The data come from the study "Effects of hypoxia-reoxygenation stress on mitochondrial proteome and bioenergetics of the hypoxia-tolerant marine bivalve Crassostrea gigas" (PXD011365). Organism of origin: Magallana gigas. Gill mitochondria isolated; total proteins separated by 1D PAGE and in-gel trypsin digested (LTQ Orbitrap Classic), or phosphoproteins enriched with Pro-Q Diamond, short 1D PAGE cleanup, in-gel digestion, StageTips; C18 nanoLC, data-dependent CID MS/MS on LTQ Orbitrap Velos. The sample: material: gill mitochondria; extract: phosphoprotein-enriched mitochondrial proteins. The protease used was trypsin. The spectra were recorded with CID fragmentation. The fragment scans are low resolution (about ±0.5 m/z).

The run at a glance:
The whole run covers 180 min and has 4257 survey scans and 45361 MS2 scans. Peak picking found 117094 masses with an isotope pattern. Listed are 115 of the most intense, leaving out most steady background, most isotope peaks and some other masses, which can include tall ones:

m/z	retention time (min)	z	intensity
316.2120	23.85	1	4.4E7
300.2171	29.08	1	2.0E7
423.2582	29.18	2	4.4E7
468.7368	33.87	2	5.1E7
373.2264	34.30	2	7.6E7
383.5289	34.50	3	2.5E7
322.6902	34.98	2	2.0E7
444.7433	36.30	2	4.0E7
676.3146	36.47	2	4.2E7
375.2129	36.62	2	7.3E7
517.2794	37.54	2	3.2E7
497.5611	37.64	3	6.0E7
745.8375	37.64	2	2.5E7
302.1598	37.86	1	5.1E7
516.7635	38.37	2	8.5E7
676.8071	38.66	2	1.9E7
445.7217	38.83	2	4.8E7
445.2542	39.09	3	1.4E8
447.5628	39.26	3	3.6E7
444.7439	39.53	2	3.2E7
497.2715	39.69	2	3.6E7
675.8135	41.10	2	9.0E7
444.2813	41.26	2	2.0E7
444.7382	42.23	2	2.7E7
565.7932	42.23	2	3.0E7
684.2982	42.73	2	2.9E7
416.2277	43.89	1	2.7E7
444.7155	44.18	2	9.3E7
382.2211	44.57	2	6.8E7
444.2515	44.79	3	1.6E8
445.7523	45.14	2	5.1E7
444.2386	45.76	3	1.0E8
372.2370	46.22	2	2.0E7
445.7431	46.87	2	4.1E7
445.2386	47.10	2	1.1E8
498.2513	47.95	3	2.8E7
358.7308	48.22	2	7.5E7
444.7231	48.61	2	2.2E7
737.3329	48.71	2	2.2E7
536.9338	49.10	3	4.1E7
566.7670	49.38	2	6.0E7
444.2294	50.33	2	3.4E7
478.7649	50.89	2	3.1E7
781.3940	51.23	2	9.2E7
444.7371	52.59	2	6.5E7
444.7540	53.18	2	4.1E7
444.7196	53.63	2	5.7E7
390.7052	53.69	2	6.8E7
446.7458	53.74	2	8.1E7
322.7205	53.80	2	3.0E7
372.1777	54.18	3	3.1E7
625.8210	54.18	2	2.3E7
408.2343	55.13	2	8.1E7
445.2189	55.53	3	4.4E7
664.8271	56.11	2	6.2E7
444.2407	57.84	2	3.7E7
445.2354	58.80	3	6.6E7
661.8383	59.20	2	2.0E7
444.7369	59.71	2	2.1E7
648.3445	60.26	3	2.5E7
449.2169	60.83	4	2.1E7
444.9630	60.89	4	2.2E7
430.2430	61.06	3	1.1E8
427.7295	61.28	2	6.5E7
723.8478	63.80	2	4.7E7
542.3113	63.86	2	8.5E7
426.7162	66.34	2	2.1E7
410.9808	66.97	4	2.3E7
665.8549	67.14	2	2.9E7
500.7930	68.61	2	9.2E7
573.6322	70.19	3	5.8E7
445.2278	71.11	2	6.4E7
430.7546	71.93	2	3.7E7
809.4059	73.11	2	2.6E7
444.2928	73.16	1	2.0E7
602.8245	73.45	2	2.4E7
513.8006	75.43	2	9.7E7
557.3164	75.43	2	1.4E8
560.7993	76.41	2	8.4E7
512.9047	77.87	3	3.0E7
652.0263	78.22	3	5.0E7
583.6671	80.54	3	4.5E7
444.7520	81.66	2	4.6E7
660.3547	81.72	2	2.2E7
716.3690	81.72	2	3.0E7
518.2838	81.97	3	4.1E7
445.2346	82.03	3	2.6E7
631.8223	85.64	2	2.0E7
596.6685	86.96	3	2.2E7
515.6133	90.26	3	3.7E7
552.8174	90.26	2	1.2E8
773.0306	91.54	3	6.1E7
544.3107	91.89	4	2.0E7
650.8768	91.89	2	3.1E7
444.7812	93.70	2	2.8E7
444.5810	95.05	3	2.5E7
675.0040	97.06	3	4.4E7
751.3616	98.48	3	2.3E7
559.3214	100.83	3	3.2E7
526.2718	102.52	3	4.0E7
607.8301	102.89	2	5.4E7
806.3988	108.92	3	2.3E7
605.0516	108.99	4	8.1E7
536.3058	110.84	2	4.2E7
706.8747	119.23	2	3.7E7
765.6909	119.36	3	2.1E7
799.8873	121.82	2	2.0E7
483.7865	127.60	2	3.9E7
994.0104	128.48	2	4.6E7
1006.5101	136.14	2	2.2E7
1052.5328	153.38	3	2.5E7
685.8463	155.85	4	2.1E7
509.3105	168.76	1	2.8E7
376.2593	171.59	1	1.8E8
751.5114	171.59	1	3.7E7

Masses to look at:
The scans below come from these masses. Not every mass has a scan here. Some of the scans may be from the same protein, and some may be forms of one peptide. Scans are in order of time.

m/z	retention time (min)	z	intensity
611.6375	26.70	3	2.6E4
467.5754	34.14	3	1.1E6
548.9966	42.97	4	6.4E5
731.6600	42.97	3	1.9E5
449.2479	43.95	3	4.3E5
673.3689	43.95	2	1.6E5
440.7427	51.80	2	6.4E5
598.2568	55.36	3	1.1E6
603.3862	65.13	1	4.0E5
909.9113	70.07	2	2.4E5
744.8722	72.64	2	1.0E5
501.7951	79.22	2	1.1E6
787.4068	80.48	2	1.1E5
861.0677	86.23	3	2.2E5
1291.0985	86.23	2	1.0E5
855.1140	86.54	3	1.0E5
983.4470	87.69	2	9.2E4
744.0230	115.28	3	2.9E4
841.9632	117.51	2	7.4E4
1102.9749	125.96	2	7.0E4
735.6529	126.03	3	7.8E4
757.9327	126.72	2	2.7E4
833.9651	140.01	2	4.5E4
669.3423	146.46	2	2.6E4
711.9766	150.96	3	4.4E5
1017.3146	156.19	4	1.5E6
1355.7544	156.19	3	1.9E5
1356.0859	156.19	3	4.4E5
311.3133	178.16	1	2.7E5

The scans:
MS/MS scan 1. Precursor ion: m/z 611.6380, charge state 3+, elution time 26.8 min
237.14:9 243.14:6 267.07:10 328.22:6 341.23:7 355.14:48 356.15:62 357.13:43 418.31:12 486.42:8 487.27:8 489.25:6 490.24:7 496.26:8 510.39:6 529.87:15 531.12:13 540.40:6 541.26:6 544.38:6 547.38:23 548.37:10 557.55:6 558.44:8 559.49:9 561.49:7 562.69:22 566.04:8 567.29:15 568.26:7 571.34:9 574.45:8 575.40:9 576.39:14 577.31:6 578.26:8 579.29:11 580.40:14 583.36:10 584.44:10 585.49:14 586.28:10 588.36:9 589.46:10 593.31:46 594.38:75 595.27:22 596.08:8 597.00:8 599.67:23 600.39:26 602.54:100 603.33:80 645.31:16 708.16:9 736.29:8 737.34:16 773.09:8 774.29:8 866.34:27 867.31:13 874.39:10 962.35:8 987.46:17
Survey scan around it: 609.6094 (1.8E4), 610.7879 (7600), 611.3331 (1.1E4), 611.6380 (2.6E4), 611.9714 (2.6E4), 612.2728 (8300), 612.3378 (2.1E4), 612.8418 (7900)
Peak annotations: y3 +ENR at 418.31, y5 +NI at 645.31, y6 +E at 774.29, b13++ at 773.09, b3-NH3 at 341.23, a5 at 588.36
Candidate peptides:
* KKTEEEINSENIENR, probability 99%

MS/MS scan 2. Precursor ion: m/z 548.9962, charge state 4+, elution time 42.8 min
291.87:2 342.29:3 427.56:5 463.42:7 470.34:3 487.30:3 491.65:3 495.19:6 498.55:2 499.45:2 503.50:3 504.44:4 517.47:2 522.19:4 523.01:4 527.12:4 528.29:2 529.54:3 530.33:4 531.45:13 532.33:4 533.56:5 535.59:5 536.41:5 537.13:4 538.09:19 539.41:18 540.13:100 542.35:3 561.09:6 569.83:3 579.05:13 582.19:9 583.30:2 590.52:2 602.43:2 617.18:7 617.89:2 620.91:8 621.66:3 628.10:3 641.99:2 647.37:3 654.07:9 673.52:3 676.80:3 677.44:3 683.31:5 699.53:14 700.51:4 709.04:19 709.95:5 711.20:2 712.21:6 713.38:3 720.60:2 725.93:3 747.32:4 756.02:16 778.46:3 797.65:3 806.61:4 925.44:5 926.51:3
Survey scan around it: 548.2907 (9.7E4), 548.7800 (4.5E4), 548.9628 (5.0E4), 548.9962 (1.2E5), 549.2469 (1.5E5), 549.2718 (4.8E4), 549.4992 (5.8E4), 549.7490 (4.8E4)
Peak annotations: y3 +C(cam)C(cam)R at 495.19, y4 +S at 582.19, y5 +T at 683.31, b5 at 530.33, b13++ at 699.53, b14++ +L at 756.02, b15+++ +T at 538.09, y17-H2O+++ at 654.07, y4 13C at 583.30
Candidate peptides:
* SQGKENTHISAEDLTSC(cam)C(cam)R, probability 98%

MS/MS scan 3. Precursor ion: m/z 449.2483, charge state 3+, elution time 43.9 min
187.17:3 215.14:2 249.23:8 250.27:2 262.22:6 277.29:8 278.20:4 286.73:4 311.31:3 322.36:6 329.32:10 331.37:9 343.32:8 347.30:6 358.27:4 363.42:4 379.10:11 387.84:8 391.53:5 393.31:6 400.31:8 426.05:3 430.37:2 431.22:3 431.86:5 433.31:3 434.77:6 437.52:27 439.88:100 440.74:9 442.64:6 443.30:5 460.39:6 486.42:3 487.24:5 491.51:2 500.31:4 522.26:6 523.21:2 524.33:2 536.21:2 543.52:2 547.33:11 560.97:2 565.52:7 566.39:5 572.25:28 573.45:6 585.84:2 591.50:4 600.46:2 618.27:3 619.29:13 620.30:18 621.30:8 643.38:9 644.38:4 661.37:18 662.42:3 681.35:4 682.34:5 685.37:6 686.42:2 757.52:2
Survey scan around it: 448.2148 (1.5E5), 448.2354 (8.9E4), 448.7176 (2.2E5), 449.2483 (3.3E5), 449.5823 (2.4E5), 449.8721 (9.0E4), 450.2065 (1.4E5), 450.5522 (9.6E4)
Peak annotations: y3 +SLK at 347.30, y4 +L at 460.39, y5 +S at 547.33, y6 +N at 661.37, y6++ at 331.37, b5 at 572.25, b6 +I at 685.37, b6++ at 343.32, b7++ +N at 400.31, y3-H2O at 329.32, y6-H2O at 643.38, b5 13C at 573.45, y6-H2O 13C at 644.38, y6 13C at 662.42, b6 13C at 686.42
Candidate peptides:
* KQEGEINSLSLK, probability 99%

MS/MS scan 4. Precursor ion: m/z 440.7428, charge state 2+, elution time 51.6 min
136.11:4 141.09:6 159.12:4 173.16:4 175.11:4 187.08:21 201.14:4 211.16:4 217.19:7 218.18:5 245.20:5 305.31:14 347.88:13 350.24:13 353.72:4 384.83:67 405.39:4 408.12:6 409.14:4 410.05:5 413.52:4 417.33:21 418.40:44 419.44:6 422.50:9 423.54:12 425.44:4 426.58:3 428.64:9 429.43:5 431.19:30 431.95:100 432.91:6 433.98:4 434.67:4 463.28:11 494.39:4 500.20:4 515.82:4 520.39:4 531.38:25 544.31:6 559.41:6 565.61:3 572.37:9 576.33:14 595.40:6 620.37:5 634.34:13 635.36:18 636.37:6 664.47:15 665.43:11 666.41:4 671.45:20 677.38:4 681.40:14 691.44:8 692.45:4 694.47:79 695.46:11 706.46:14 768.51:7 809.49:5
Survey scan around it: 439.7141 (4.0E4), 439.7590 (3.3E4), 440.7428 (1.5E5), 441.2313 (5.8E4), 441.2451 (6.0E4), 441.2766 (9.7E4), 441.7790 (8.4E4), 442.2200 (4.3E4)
Peak annotations: y3 +TGK at 305.31, y4 +L at 418.40, y5 +I at 531.38, y6 +Y at 694.47, y6++ at 347.88, y7 +D at 809.49, b2 +AD at 187.08, b3 +Y at 350.24, b4 +I at 463.28, b5 +L at 576.33, b6 +T at 677.38, a2 at 159.12, a7 at 706.46, prec-H2O++ at 431.95, Imm-Y at 136.11, y4 13C at 419.44, y6 13C at 695.46
Candidate peptides:
* ADYILTGK, probability 99%

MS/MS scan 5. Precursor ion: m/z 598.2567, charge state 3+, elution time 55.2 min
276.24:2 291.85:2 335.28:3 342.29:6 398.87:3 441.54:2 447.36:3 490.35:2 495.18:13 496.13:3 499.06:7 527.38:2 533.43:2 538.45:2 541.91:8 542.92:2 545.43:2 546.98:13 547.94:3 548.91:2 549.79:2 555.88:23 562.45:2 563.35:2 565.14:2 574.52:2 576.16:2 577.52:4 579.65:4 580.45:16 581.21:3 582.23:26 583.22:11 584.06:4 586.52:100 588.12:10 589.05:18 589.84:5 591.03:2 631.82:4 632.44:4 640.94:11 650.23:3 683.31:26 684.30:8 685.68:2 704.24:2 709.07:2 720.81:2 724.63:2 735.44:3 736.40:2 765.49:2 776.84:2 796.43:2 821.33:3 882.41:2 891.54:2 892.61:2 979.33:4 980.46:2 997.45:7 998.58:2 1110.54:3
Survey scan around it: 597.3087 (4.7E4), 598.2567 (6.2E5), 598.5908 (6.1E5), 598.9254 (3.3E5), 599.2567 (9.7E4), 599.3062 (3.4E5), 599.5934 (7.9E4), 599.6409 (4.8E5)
Compared with scan 2, this peptide measures about 400.21 Da lighter. Recurring here: that scan's y3, y4 and y5. Moved by the same mass, divided by the ion's charge: that scan's b14++ to 555.88 (b10++ here).
Peak annotations: y2 +C(cam)R at 335.28, y3 +C(cam) at 495.18, y4 +S at 582.23, y5 +T at 683.31, y6 +L at 796.43, y6++ at 398.87, b8 at 882.41, b9 +D at 997.45, b10 +L at 1110.54, b10++ at 555.88, b7-H2O at 735.44, b10-H2O++ at 546.98, b12-H2O++ at 640.94, y3 13C at 496.13, y4 13C at 583.22, y5 13C at 684.30, b9 13C at 998.58
Candidate peptides:
* ENTHISAEDLTSC(cam)C(cam)R, probability 99%

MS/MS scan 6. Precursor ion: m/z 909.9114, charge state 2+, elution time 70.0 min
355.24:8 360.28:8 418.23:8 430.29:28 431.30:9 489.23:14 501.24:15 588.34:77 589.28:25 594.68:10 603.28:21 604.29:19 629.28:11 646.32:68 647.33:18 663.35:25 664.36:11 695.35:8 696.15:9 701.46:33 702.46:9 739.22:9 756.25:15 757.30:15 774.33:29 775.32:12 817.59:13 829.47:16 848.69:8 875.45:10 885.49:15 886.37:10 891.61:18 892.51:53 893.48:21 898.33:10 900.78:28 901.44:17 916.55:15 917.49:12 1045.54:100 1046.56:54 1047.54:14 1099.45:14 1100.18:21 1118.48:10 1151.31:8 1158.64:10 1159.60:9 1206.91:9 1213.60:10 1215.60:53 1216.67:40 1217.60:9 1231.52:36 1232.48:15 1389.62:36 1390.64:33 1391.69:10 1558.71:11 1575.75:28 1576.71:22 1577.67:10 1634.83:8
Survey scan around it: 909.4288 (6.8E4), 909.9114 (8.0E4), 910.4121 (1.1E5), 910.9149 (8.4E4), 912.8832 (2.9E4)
Peak annotations: y4 at 430.29, y5 +A at 501.24, y6 +S at 588.34, y7 +I at 701.46, y8 +Q at 829.47, y9 +S at 916.55, y10 +E at 1045.54, y11 +I at 1158.64, y12 +G at 1215.60, y13++ +C(pam) at 695.35, y15++ +DE at 817.59, b7 at 774.33, b10 +ESQ at 1118.48, b11 +I at 1231.52, b15 at 1575.75, y3-H2O at 355.24, b7-H2O at 756.25, b11-H2O at 1213.60, b15-NH3 at 1558.71, y13 or b13 at 1389.62, y4 13C at 431.30, y6 13C at 589.28, y7 13C at 702.46, b7 13C at 775.32, y10 13C at 1046.56, y11 13C at 1159.60, y12 13C at 1216.67, b11 13C at 1232.48, b15 13C at 1576.71
Candidate peptides:
* GQDEC(pam)GIESQISAGEPK, probability 90%

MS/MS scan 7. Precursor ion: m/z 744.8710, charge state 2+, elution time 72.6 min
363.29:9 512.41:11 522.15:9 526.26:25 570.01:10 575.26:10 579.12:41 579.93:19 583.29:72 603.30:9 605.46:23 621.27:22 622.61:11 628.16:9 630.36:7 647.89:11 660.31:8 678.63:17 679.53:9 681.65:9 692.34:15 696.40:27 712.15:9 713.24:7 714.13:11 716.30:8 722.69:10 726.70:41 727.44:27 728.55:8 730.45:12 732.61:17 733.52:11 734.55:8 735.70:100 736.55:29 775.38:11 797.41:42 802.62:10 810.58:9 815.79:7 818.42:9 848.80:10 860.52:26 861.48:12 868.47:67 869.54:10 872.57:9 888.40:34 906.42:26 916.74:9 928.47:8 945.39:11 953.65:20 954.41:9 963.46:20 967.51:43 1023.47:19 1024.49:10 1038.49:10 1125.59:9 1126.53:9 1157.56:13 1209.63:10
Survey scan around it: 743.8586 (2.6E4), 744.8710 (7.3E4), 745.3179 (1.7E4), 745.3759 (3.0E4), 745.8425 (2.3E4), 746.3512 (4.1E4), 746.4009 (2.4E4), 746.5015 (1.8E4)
Peak annotations: y3 +TSR at 363.29, y4 +Y at 526.26, y5 +G at 583.29, y6 +L at 696.40, y7 +T at 797.41, y8 +A at 868.47, y9 +V at 967.51, y10 +A at 1038.49, y11 +S at 1125.59, b5 at 522.15, b6 +V at 621.27, b7 +A at 692.34, b9 +TL at 906.42, b10 +G at 963.46, b11 +Y at 1126.53, b6-H2O at 603.30, b8-H2O at 775.38, b9-H2O at 888.40, b10-H2O at 945.39, b12-H2O at 1209.63, prec-H2O++ at 735.70, y8 13C at 869.54
Candidate peptides:
* YAESAVATLGYTSR, probability 99%

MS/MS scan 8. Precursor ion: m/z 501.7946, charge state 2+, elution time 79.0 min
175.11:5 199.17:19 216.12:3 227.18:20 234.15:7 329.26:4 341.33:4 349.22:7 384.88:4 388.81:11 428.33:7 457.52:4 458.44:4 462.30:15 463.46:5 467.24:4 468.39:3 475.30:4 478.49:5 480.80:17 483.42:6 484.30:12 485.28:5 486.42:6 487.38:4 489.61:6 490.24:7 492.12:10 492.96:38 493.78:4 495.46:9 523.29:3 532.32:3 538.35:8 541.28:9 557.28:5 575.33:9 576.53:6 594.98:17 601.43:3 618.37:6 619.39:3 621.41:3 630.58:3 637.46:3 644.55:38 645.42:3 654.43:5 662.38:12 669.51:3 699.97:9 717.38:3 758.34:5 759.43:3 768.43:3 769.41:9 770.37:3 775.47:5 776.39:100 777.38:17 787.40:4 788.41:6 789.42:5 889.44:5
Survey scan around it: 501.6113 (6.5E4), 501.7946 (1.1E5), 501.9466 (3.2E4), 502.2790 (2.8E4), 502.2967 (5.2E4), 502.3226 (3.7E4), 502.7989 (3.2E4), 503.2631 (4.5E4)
Peak annotations: y2 +SK at 234.15, y3 +D at 349.22, y4 +L at 462.30, y5 +L at 575.33, y6 +S at 662.38, y7 +N at 776.39, y7++ at 388.81, y8 +L at 889.44, b2 +LL at 227.18, b3 +N at 341.33, b4 +S at 428.33, b5 +L at 541.28, b6 +L at 654.43, b7 +D at 769.41, y2-H2O at 216.12, y5-H2O at 557.28, y7-H2O at 758.34, b5-H2O at 523.29, b6-NH3 at 637.46, a2 at 199.17, prec-H2O++ at 492.96, y4 13C at 463.46, b7 13C at 770.37, y7 13C at 777.38
Candidate peptides:
* LLNSLLDSK, probability 99%

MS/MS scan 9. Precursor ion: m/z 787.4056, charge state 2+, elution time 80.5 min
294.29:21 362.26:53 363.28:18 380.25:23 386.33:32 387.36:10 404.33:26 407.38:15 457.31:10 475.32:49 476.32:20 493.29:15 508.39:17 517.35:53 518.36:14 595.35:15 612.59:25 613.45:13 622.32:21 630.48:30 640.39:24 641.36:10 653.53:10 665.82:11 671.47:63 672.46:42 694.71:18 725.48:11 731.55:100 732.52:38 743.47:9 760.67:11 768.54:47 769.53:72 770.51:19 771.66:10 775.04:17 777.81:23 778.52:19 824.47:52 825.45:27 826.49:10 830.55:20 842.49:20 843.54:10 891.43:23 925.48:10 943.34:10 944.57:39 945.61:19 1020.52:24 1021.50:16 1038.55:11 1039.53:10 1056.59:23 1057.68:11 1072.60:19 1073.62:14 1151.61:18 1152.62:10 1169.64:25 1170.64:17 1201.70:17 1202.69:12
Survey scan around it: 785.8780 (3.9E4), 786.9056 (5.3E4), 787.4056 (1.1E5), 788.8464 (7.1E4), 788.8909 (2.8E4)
Peak annotations: y3 +EQK at 404.33, y4 +L at 517.35, y5 +L at 630.48, y6 +T at 731.55, y7 +V at 830.55, y8 +N at 944.57, y9 +Q at 1072.60, y10 +E at 1201.70, b6 at 743.47, b7 +V at 842.49, b9 +TL at 1056.59, b10 +L at 1169.64, b7-H2O at 824.47, b8-H2O at 925.48, b9-H2O at 1038.55, b10-H2O at 1151.61, y4 13C at 518.36, y6 13C at 732.52, b7 13C at 843.54, y8 13C at 945.61, b9 13C at 1057.68, y9 13C at 1073.62, b10 13C at 1170.64, y10 13C at 1202.69
Candidate peptides:
* ELEEQNVTLLEQK at M+1, probability 90%

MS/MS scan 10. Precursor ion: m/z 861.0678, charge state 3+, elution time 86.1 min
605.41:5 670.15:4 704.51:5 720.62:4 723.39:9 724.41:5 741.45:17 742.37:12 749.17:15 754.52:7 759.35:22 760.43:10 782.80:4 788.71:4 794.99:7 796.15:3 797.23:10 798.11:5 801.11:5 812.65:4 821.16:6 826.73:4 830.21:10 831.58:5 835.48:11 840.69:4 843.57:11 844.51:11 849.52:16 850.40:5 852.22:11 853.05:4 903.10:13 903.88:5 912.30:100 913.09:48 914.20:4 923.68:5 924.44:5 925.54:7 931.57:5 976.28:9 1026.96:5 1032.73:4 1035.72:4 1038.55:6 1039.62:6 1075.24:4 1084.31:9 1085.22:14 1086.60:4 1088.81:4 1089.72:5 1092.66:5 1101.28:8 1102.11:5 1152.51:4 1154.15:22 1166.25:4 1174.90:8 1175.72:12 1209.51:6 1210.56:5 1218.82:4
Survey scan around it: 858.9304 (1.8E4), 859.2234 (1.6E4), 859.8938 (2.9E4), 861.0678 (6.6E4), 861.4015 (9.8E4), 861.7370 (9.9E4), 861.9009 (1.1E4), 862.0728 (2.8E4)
Peak annotations: y10 at 1038.55, y12 +GG at 1152.51, y13 +G at 1209.51, y16++ +GTE at 749.17, y19++ +PTQ at 912.30, y20++ +Q at 976.28, y22++ +DT at 1084.31, b7 at 759.35, b24++ at 1174.90, y19-H2O++ at 903.10, b7-H2O at 741.45, b7 13C at 760.43, y13 13C at 1210.56
Candidate peptides:
* LSTIDTQPTQGTEGGGGGGEDELFSK, probability 90%

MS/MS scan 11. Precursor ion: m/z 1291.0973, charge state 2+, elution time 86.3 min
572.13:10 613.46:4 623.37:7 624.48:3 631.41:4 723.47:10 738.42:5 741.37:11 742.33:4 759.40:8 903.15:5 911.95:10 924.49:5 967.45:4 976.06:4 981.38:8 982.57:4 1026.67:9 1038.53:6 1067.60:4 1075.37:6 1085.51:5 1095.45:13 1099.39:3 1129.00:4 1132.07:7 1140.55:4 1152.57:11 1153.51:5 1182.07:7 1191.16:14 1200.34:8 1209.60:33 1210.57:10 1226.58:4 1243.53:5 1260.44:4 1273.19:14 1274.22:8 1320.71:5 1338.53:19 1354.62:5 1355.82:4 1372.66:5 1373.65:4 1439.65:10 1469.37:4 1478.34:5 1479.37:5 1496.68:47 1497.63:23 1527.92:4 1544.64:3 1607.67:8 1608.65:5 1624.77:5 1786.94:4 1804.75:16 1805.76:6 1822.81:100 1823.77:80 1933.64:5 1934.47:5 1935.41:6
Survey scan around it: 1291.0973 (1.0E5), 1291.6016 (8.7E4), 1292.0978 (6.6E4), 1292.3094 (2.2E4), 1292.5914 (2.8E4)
The same neutral mass as scan 10, in a different charge state and at about the same time. Shared peaks include scan 10's b7, y10, y12, y13, y19++ and y20++.
Peak annotations: y5 at 623.37, y6 +D at 738.42, y8 +GE at 924.49, y9 +G at 981.38, y10 +G at 1038.53, y11 +G at 1095.45, y12 +G at 1152.57, y13 +G at 1209.60, y14 +E at 1338.53, y15 +T at 1439.65, y16 +G at 1496.68, y17 +Q at 1624.77, y19 +PT at 1822.81, y19++ at 911.95, y20++ +Q at 976.06, y21++ +T at 1026.67, y23++ +ID at 1140.55, y24++ +T at 1191.16, b6 at 631.41, b7 +Q at 759.40, b10 +PTQ at 1085.51, b12 +GT at 1243.53, b13 +E at 1372.66, y14-H2O at 1320.71, y17-NH3 at 1607.67, y19-H2O at 1804.75, y24-H2O++ at 1182.07, b6-H2O at 613.46, b7-H2O at 741.37, b10-H2O at 1067.60, b12-NH3 at 1226.58, b13-H2O at 1354.62, y5 13C at 624.48, y9 13C at 982.57, y12 13C at 1153.51, y13 13C at 1210.57, b13-H2O 13C at 1355.82, b13 13C at 1373.65, y16 13C at 1497.63, y17-NH3 13C at 1608.65, y19 13C at 1823.77
Candidate peptides:
* LSTIDTQPTQGTEGGGGGGEDELFSK, probability 99%

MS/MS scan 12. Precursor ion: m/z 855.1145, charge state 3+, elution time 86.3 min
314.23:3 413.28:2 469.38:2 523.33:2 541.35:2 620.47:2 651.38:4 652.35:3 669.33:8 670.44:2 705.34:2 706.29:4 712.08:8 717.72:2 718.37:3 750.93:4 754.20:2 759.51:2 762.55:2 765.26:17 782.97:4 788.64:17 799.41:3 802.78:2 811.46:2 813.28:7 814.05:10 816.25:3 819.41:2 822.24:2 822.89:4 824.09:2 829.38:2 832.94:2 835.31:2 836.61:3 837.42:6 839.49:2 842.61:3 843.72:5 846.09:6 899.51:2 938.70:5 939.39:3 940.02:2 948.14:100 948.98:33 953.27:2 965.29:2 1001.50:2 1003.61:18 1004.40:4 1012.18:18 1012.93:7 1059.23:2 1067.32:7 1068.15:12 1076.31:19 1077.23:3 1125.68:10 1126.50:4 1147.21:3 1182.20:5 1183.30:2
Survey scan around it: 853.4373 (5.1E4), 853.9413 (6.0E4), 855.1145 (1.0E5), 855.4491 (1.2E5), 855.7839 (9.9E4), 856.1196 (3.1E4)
Peak annotations: y7 at 799.41, y16++ at 813.28, y19++ +PTA at 948.14, y20++ +Q at 1012.18, y21++ +Q at 1076.31, y22++ +V at 1125.68, y23++ +I at 1182.20, y23+++ at 788.64, b3 +TVI at 314.23, b5 +VQ at 541.35, b6 +Q at 669.33, b5-H2O at 523.33, b6-H2O at 651.38, b6 13C at 670.44
Candidate peptides:
* TVIVQQPTAGGTGNPLMVSTIEGHR, probability 90%

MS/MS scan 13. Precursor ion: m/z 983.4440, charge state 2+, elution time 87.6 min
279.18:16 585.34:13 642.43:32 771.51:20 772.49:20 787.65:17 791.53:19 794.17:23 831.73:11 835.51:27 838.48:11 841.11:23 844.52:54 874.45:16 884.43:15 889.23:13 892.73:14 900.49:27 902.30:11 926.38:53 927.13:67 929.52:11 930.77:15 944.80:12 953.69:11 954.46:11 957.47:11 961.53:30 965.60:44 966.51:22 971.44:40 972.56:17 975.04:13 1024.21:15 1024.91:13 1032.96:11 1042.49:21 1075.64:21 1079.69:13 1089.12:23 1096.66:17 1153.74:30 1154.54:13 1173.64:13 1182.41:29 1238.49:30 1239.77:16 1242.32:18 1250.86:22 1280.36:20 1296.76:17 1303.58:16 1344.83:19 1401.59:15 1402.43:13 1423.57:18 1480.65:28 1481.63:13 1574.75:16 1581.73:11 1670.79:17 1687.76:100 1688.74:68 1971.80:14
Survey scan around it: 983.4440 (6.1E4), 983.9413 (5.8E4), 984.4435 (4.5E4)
Peak annotations: y2 +PY at 279.18, y7 at 874.45, y8 +S at 961.53, y10 +YN at 1238.49, y12 +GQ at 1423.57, y13 +G at 1480.65, y14 +T at 1581.73, y14++ at 791.53, y15++ +V at 841.11, y17++ +GL at 926.38, b15 at 1574.75, b16 +L at 1687.76, b16++ at 844.52, b16-NH3 at 1670.79, y9 or b11-NH3 at 1075.64, y13 13C at 1481.63, b16 13C at 1688.74
Candidate peptides:
* DGLVTGGQYNSHQGC(cam)LPY, probability 99%

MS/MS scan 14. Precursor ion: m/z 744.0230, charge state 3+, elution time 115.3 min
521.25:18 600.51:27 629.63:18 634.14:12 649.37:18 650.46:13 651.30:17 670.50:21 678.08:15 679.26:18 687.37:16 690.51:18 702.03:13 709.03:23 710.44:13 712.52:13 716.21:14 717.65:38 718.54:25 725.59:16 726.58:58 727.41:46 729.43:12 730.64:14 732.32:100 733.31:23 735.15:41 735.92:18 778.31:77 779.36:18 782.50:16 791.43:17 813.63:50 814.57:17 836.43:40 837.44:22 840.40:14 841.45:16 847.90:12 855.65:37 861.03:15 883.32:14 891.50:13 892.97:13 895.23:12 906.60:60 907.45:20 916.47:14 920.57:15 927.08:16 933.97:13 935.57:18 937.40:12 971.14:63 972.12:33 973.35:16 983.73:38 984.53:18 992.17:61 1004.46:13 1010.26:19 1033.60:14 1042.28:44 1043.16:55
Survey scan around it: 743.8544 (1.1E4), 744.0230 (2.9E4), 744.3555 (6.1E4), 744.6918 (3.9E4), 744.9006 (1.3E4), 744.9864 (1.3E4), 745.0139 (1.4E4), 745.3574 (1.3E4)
Peak annotations: y4 at 521.25, y5 +Q at 649.37, y6 +E at 778.31, y7 +L at 891.50, b6 at 679.26, b8 +SE at 895.23, b9 +D at 1010.26, b12++ +IDT at 670.50, b13++ +L at 726.58, b14++ +E at 791.43, b15++ +Q at 855.65, b16++ +C(cam) at 935.57, b18++ +IT at 1042.28, b17++ or y8 at 992.17, y6 13C at 779.36
Candidate peptides:
* HIDLAESEDIDTLEQC(cam)ITK, probability 99%

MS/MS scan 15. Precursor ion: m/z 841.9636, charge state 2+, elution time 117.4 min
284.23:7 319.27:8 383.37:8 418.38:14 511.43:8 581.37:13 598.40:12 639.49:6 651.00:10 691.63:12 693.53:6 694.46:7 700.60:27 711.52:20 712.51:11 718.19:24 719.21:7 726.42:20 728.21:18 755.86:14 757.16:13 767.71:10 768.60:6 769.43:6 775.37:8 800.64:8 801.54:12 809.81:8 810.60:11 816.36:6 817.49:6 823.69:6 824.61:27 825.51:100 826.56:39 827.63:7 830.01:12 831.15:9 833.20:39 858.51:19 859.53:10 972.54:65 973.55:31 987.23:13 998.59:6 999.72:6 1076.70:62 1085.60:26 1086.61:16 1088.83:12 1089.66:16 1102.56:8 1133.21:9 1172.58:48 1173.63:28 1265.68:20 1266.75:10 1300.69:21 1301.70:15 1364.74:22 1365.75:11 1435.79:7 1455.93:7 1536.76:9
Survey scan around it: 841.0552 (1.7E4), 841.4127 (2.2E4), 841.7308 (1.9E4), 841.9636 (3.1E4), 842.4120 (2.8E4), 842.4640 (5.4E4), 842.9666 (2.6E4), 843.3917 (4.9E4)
Peak annotations: y3 +ATK at 319.27, y4 +V at 418.38, y7 +PFY at 825.51, y8 +M(ox) at 972.54, y9 +L at 1085.60, y10 +S at 1172.58, y11 +Q at 1300.69, y11++ at 651.00, y12++ +V at 700.60, y13++ +I at 757.16, b3 +GII at 284.23, b4 +V at 383.37, b5 +Q at 511.43, b6 +S at 598.40, b7 +L at 711.52, b8 +M(ox) at 858.51, b10 +PF at 1102.56, b11 +Y at 1265.68, b12 +V at 1364.74, b13 +A at 1435.79, b14 +T at 1536.76, b7-H2O at 693.53, b7-NH3 at 694.46, y5 or b6-NH3 at 581.37, prec-H2O++ at 833.20, b7 13C at 712.51, y7 13C at 826.56, b8 13C at 859.53, y8 13C at 973.55, y9 13C at 1086.61, y10 13C at 1173.63, b11 13C at 1266.75, y11 13C at 1301.70, b12 13C at 1365.75
Candidate peptides:
* GIIVQSLM(ox)PFYVATK, probability 99%

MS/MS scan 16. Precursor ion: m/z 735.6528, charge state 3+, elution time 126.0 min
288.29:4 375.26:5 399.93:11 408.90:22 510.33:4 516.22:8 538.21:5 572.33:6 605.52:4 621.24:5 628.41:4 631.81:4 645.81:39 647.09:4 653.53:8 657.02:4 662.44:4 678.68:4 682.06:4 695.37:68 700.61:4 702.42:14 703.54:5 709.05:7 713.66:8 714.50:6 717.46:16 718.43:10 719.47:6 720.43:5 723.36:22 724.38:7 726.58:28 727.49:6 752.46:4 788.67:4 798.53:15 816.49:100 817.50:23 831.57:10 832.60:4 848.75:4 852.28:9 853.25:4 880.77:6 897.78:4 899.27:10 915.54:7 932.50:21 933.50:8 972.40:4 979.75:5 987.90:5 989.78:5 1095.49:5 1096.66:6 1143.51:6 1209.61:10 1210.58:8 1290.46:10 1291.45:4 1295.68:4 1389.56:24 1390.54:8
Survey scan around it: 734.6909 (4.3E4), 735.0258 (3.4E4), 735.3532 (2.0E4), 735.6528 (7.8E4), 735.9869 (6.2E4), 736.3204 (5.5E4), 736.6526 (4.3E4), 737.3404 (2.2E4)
Peak annotations: y6 at 662.44, y8 +PG at 816.49, y8++ at 408.90, y9 +V at 915.54, y11 +FF at 1209.61, b7 at 899.27, b9 +PF at 1143.51, b9++ at 572.33, b10 +F at 1290.46, b10++ at 645.81, b11 +V at 1389.56, b11++ at 695.37, y7-NH3 at 702.42, y8-H2O at 798.53, y7-NH3 13C at 703.54, y8 13C at 817.50, y11 13C at 1210.58, b10 13C at 1291.45, b11 13C at 1390.54
Candidate peptides:
* TGEC(cam)C(cam)C(cam)MPFFVPGGTVVMR, probability 99%

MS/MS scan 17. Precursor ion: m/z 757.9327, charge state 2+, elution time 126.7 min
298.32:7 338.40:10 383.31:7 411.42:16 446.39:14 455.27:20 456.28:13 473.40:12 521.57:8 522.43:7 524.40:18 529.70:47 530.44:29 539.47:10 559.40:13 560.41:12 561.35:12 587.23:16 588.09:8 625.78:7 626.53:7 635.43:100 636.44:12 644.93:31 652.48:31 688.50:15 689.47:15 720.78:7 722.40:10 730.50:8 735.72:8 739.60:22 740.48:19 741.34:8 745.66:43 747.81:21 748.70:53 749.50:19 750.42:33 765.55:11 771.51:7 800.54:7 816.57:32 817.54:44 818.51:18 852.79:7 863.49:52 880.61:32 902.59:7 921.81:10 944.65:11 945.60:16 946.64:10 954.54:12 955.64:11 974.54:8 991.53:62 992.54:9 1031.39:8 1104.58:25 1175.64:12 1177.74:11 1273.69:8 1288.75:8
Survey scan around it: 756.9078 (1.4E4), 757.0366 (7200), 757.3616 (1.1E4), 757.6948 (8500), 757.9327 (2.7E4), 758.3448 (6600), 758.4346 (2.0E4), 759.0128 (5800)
Peak annotations: y5 at 635.43, y6 +D at 750.42, y7 +L at 863.49, y8 +Q at 991.53, y9 +L at 1104.58, y10 +A at 1175.64, y11 +L at 1288.75, y11++ at 644.93, b4 at 411.42, b5 +L at 524.40, b6 +Q at 652.48, b7 +L at 765.55, b8 +D at 880.61, b11 +PAE at 1177.74, y8-NH3 at 974.54, a4 at 383.31, prec-H2O++ at 748.70, y5 13C at 636.44, y8 13C at 992.54
Candidate peptides:
* ILLALQLDPAEYR, probability 99%

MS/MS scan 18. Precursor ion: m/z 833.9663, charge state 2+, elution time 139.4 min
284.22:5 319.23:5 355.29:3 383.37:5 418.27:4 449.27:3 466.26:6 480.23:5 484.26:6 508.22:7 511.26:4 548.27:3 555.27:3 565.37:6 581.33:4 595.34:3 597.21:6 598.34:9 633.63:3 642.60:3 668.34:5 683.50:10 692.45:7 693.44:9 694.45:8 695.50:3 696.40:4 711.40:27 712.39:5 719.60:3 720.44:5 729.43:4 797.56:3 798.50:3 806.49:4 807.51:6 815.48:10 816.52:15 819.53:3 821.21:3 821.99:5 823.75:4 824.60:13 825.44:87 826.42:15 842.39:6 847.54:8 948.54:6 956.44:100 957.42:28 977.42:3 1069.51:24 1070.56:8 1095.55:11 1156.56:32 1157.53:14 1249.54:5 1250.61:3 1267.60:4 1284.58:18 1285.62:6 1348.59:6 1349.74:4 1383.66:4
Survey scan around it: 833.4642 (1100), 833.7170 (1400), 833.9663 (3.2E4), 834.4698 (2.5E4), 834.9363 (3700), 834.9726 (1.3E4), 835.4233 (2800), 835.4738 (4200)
Relative to scan 15, this peptide measures about 15.99 Da lighter. The peaks in common include scan 15's b3, b4, b5, b6, b7, y3, y4 and y7. Moved by the same mass: scan 15's b8 to 842.39, b11 to 1249.54, b12 to 1348.59, y8 to 956.44, y9 to 1069.51.
Peak annotations: y3 +ATK at 319.23, y4 +V at 418.27, y7 +PFY at 825.44, y8 +M at 956.44, y9 +L at 1069.51, y10 +S at 1156.56, y11 +Q at 1284.58, y12 +V at 1383.66, y12++ at 692.45, b3 +GII at 284.22, b4 +V at 383.37, b5 +Q at 511.26, b6 +S at 598.34, b7 +L at 711.40, b8 +M at 842.39, b11 +PFY at 1249.54, b12 +V at 1348.59, y11-NH3 at 1267.60, b7-H2O at 693.44, a4 at 355.29, y12-H2O++ or a7 at 683.50, b7 13C at 712.39, y7 13C at 826.42, y8 13C at 957.42, y9 13C at 1070.56, y10 13C at 1157.53, b11 13C at 1250.61, y11 13C at 1285.62, b12 13C at 1349.74
Candidate peptides:
* GIIVQSLMPFYVATK, probability 99%

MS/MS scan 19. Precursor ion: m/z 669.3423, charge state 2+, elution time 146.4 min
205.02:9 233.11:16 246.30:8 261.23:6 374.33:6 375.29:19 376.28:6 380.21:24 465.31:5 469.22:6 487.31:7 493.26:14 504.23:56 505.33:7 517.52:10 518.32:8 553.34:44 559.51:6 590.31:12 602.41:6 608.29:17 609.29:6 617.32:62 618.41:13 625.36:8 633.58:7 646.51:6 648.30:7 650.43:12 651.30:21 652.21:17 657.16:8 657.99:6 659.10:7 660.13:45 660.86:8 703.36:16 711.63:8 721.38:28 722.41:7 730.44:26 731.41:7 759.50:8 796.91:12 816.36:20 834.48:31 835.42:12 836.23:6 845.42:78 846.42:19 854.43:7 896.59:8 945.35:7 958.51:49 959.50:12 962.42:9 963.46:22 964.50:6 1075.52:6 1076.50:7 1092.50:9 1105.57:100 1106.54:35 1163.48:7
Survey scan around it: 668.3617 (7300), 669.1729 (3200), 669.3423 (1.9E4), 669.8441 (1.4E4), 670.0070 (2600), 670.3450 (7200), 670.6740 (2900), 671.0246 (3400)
Peak annotations: y2 +AR at 246.30, y3 +E at 375.29, y4 +E at 504.23, y5 +L at 617.32, y6 +I at 730.44, y7 +D at 845.42, y8 +L at 958.51, y9 +F at 1105.57, y9++ at 553.34, b2 +TM at 233.11, b3 +F at 380.21, b4 +L at 493.26, b5 +D at 608.29, b6 +I at 721.38, b7 +L at 834.48, b8 +E at 963.46, b9 +E at 1092.50, b10 +A at 1163.48, y4-NH3 at 487.31, b5-H2O at 590.31, b6-H2O at 703.36, b7-H2O at 816.36, b9-NH3 at 1075.52, a2 at 205.02, a4 at 465.31, prec-H2O++ at 660.13, y3 13C at 376.28, y4 13C at 505.33, b5 13C at 609.29, y5 13C at 618.41, b6 13C at 722.41, y6 13C at 731.41, b7 13C at 835.42, y7 13C at 846.42, y8 13C at 959.50, b8 13C at 964.50, y9 13C at 1106.54
Candidate peptides:
* TMFLDILEEAR, probability 99%

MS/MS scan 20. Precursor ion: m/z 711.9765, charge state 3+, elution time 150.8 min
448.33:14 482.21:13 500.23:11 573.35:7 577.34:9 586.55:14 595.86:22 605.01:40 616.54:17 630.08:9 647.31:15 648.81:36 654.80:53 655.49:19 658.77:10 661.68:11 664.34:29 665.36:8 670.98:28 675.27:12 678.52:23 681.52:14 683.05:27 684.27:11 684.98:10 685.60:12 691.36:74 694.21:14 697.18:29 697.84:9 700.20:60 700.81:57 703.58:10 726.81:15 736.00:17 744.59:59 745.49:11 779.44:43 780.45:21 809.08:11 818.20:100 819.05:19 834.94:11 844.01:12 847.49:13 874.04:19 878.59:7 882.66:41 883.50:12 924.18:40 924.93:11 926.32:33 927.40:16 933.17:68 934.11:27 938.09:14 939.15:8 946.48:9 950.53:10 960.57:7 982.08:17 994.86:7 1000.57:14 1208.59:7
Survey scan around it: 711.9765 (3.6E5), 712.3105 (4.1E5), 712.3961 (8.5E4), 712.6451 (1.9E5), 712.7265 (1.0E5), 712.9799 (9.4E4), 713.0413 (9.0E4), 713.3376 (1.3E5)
Peak annotations: nothing assigned
Candidate peptides: none found

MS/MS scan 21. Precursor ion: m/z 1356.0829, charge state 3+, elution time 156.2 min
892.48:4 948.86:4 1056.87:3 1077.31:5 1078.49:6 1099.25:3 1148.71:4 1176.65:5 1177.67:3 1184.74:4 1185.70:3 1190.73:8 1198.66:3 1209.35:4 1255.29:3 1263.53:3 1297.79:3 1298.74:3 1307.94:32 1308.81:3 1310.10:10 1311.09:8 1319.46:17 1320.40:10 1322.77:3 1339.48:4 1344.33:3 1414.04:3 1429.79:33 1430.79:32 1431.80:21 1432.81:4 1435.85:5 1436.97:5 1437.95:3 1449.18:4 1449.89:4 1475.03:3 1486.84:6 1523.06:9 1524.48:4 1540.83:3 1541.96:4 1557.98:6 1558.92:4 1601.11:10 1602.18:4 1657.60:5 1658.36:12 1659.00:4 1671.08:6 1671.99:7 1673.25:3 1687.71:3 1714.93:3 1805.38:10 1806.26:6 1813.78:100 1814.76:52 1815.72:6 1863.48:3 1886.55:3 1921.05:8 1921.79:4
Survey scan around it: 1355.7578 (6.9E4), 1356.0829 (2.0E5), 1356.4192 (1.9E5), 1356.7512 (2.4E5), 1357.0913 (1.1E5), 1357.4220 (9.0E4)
Peak annotations: y8 at 892.48, y10 +SV at 1078.49, y16 at 1671.99, y21++ at 1077.31, y25++ at 1307.94, y29++ at 1523.06, y31++ +GV at 1601.11, y32++ +N at 1658.36, y35++ +PTI at 1813.78, b22++ at 1148.71, y15-H2O at 1540.83, y35-NH3++ at 1805.38, b13-NH3 at 1322.77, b25-H2O++ or b25-NH3++ at 1310.10
Candidate peptides:
* QVNVPTINGVFGILPQHVPTLAVLQPGVVSVVVN(deam)DSETK, probability 55%
* QVNVPTINGVFGILPQ(deam)HVPTLAVLQPGVVSVVVNDSETK, probability 25%
* QVNVPTINGVFGILPQHVPTLAVLQ(deam)PGVVSVVVNDSETK, probability 10%
Localization is not certain.

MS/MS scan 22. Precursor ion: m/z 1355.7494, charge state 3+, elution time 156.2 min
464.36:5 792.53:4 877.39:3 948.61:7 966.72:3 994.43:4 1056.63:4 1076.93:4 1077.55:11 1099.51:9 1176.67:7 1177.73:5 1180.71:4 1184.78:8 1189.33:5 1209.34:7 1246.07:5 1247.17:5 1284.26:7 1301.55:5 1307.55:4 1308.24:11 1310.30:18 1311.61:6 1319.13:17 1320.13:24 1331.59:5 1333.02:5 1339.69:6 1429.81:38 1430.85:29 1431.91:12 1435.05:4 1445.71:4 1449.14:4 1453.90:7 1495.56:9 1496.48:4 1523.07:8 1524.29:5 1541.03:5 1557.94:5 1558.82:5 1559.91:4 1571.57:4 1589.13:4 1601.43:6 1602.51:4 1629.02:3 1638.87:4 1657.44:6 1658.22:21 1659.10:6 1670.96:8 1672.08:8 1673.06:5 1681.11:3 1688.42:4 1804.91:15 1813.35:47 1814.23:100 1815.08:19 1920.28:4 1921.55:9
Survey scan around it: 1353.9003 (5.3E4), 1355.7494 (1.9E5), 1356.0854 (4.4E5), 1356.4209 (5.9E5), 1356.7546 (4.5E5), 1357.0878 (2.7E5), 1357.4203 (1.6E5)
Peak annotations: y4 at 464.36, y7 +VND at 792.53, y10 +SVV at 1077.55, y11 +V at 1176.67, y14 +PGV at 1429.81, y15 +Q at 1557.94, y16 +L at 1670.96, y21++ at 1076.93, y28++ at 1449.14, y32++ at 1657.44, y35++ +PTI at 1813.35, b13 at 1339.69, b20++ at 1056.63, b25++ at 1319.13, y32-H2O+++ at 1099.51, b23-H2O++ at 1189.33, y11 13C at 1177.73, y14 13C at 1430.85, y15 13C at 1558.82, y16 13C at 1672.08
Candidate peptides:
* QVNVPTINGVFGILPQHVPTLAVLQPGVVSVVVNDSETK, probability 90%

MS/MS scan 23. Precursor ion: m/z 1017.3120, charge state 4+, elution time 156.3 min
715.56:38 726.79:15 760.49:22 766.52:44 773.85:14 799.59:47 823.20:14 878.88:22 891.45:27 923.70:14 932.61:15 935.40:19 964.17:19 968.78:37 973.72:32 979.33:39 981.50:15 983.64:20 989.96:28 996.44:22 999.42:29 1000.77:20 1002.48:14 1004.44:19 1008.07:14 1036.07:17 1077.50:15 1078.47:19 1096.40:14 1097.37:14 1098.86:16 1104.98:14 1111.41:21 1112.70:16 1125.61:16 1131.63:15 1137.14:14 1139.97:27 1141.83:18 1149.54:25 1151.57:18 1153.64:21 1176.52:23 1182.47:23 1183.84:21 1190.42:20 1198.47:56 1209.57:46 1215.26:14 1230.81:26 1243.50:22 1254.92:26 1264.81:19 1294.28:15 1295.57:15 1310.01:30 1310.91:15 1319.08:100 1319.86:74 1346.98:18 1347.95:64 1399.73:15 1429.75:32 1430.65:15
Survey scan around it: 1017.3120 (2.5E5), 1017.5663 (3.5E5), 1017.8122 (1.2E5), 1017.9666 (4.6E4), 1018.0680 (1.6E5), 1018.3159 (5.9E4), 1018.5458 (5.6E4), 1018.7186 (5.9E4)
Peak annotations: y8 at 891.45, y10 +SV at 1077.50, y11 +V at 1176.52, y14 +PGV at 1429.75, y14++ at 715.56, b23++ at 1198.47, b25++ +LQ at 1319.08, y35+++ or b12-H2O at 1209.57, y14 13C at 1430.65
Candidate peptides:
* QVNVPTIN(deam)GVFGILPQHVPTLAVLQPGVVSVVVNDSETK, probability 20%
* QVNVPTINGVFGILPQHVPTLAVLQPGVVSVVVNDSETK at M+1, probability 10%
* QVNVPTINGVFGILPQ(deam)HVPTLAVLQPGVVSVVVNDSETK, probability 5%
* QVNVPTINGVFGILPQHVPTLAVLQ(deam)PGVVSVVVNDSETK, probability 5%

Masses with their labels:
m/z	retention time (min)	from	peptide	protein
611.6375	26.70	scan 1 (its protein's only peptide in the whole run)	KKTEEEINSENIENR	non-specific serine/threonine protein kinase (K1Q317) (rests on one peptide)
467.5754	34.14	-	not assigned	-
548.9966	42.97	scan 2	SQGKENTHISAEDLTSC(cam)C(cam)R	Cathepsin B-like cysteine proteinase (K1QS40)
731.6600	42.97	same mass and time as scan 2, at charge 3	SQGKENTHISAEDLTSC(cam)C(cam)R	Cathepsin B-like cysteine proteinase (K1QS40)
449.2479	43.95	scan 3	KQEGEINSLSLK	Troponin I (A0A8W8N039)
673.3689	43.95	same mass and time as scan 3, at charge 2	KQEGEINSLSLK	Troponin I (A0A8W8N039)
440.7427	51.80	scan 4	ADYILTGK	Small ribosomal subunit protein uS10m (A0A8W8I2Z4)
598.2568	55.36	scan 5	ENTHISAEDLTSC(cam)C(cam)R	Cathepsin B-like cysteine proteinase (K1QS40)
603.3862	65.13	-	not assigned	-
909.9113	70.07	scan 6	GQDEC(pam)GIESQISAGEPK	Cathepsin B-like cysteine proteinase (K1QS40)
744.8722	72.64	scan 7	YAESAVATLGYTSR	Inactive hydroxysteroid dehydrogenase-like protein 1 (K1PEM6)
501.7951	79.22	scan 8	LLNSLLDSK	Small ribosomal subunit protein uS10m (A0A8W8I2Z4)
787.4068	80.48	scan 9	ELEEQNVTLLEQK at M+1	Myosin heavy chain, striated muscle (K1QRU8)
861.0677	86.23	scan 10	LSTIDTQPTQGTEGGGGGGEDELFSK	Small ribosomal subunit protein uS10m (A0A8W8I2Z4)
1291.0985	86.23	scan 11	LSTIDTQPTQGTEGGGGGGEDELFSK	Small ribosomal subunit protein uS10m (A0A8W8I2Z4)
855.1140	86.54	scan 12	TVIVQQPTAGGTGNPLMVSTIEGHR	Kinesin-like protein (K1QVV2)
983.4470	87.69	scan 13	DGLVTGGQYNSHQGC(cam)LPY	Cathepsin B-like cysteine proteinase (K1QS40)
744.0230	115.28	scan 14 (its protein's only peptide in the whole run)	HIDLAESEDIDTLEQC(cam)ITK	TOG domain-containing protein (A0A8W8HUN8) (rests on one peptide)
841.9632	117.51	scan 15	GIIVQSLM(ox)PFYVATK	Inactive hydroxysteroid dehydrogenase-like protein 1 (K1PEM6)
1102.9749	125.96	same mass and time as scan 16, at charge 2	TGEC(cam)C(cam)C(cam)MPFFVPGGTVVMR	Kinesin-like protein (K1QVV2)
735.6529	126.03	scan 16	TGEC(cam)C(cam)C(cam)MPFFVPGGTVVMR	Kinesin-like protein (K1QVV2)
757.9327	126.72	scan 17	ILLALQLDPAEYR	Myosin heavy chain, striated muscle (K1QRU8)
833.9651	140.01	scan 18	GIIVQSLMPFYVATK	Inactive hydroxysteroid dehydrogenase-like protein 1 (K1PEM6)
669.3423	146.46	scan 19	TMFLDILEEAR	Mitochondrial chaperone BCS1 (A0A8W8I8N0)
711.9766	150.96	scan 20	not assigned	-
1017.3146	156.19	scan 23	QVNVPTIN(deam)GVFGILPQHVPTLAVLQPGVVSVVVNDSETK (only a guess)	ATP synthase subunit delta, mitochondrial (K1PQJ9), if the peptide is right
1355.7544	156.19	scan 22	QVNVPTINGVFGILPQHVPTLAVLQPGVVSVVVNDSETK	ATP synthase subunit delta, mitochondrial (K1PQJ9)
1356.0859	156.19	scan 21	QVNVPTINGVFGILPQHVPTLAVLQPGVVSVVVN(deam)DSETK (site uncertain)	ATP synthase subunit delta, mitochondrial (K1PQJ9)
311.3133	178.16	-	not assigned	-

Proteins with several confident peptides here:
- Scans 2, 5, 6 and 13: 4 peptides of Cathepsin B-like cysteine proteinase (CGI_10027022, K1QS40, Magallana gigas). These scans cover residues 134-152, 173-190 and 323-339 of its 341 residues.
- Scans 4, 8, 10 and 11: 3 peptides of Small ribosomal subunit protein uS10m (A0A8W8I2Z4, Magallana gigas). These scans cover residues 50-75, 200-207 and 232-240 of its 382 residues.
- Scans 7, 15 and 18: 2 peptides of Inactive hydroxysteroid dehydrogenase-like protein 1 (CGI_10001310, K1PEM6, Magallana gigas). These scans cover residues 302-316 and 337-350 of its 410 residues.
- Scans 9 and 17: 2 peptides of Myosin heavy chain, striated muscle (CGI_10025109, K1QRU8, Magallana gigas). These scans cover residues 820-832 and 947-959 of its 1206 residues.
- Scans 12 and 16: 2 peptides of Kinesin-like protein (CGI_10025300, K1QVV2, Magallana gigas). These scans cover residues 4-28 and 62-80 of its 534 residues.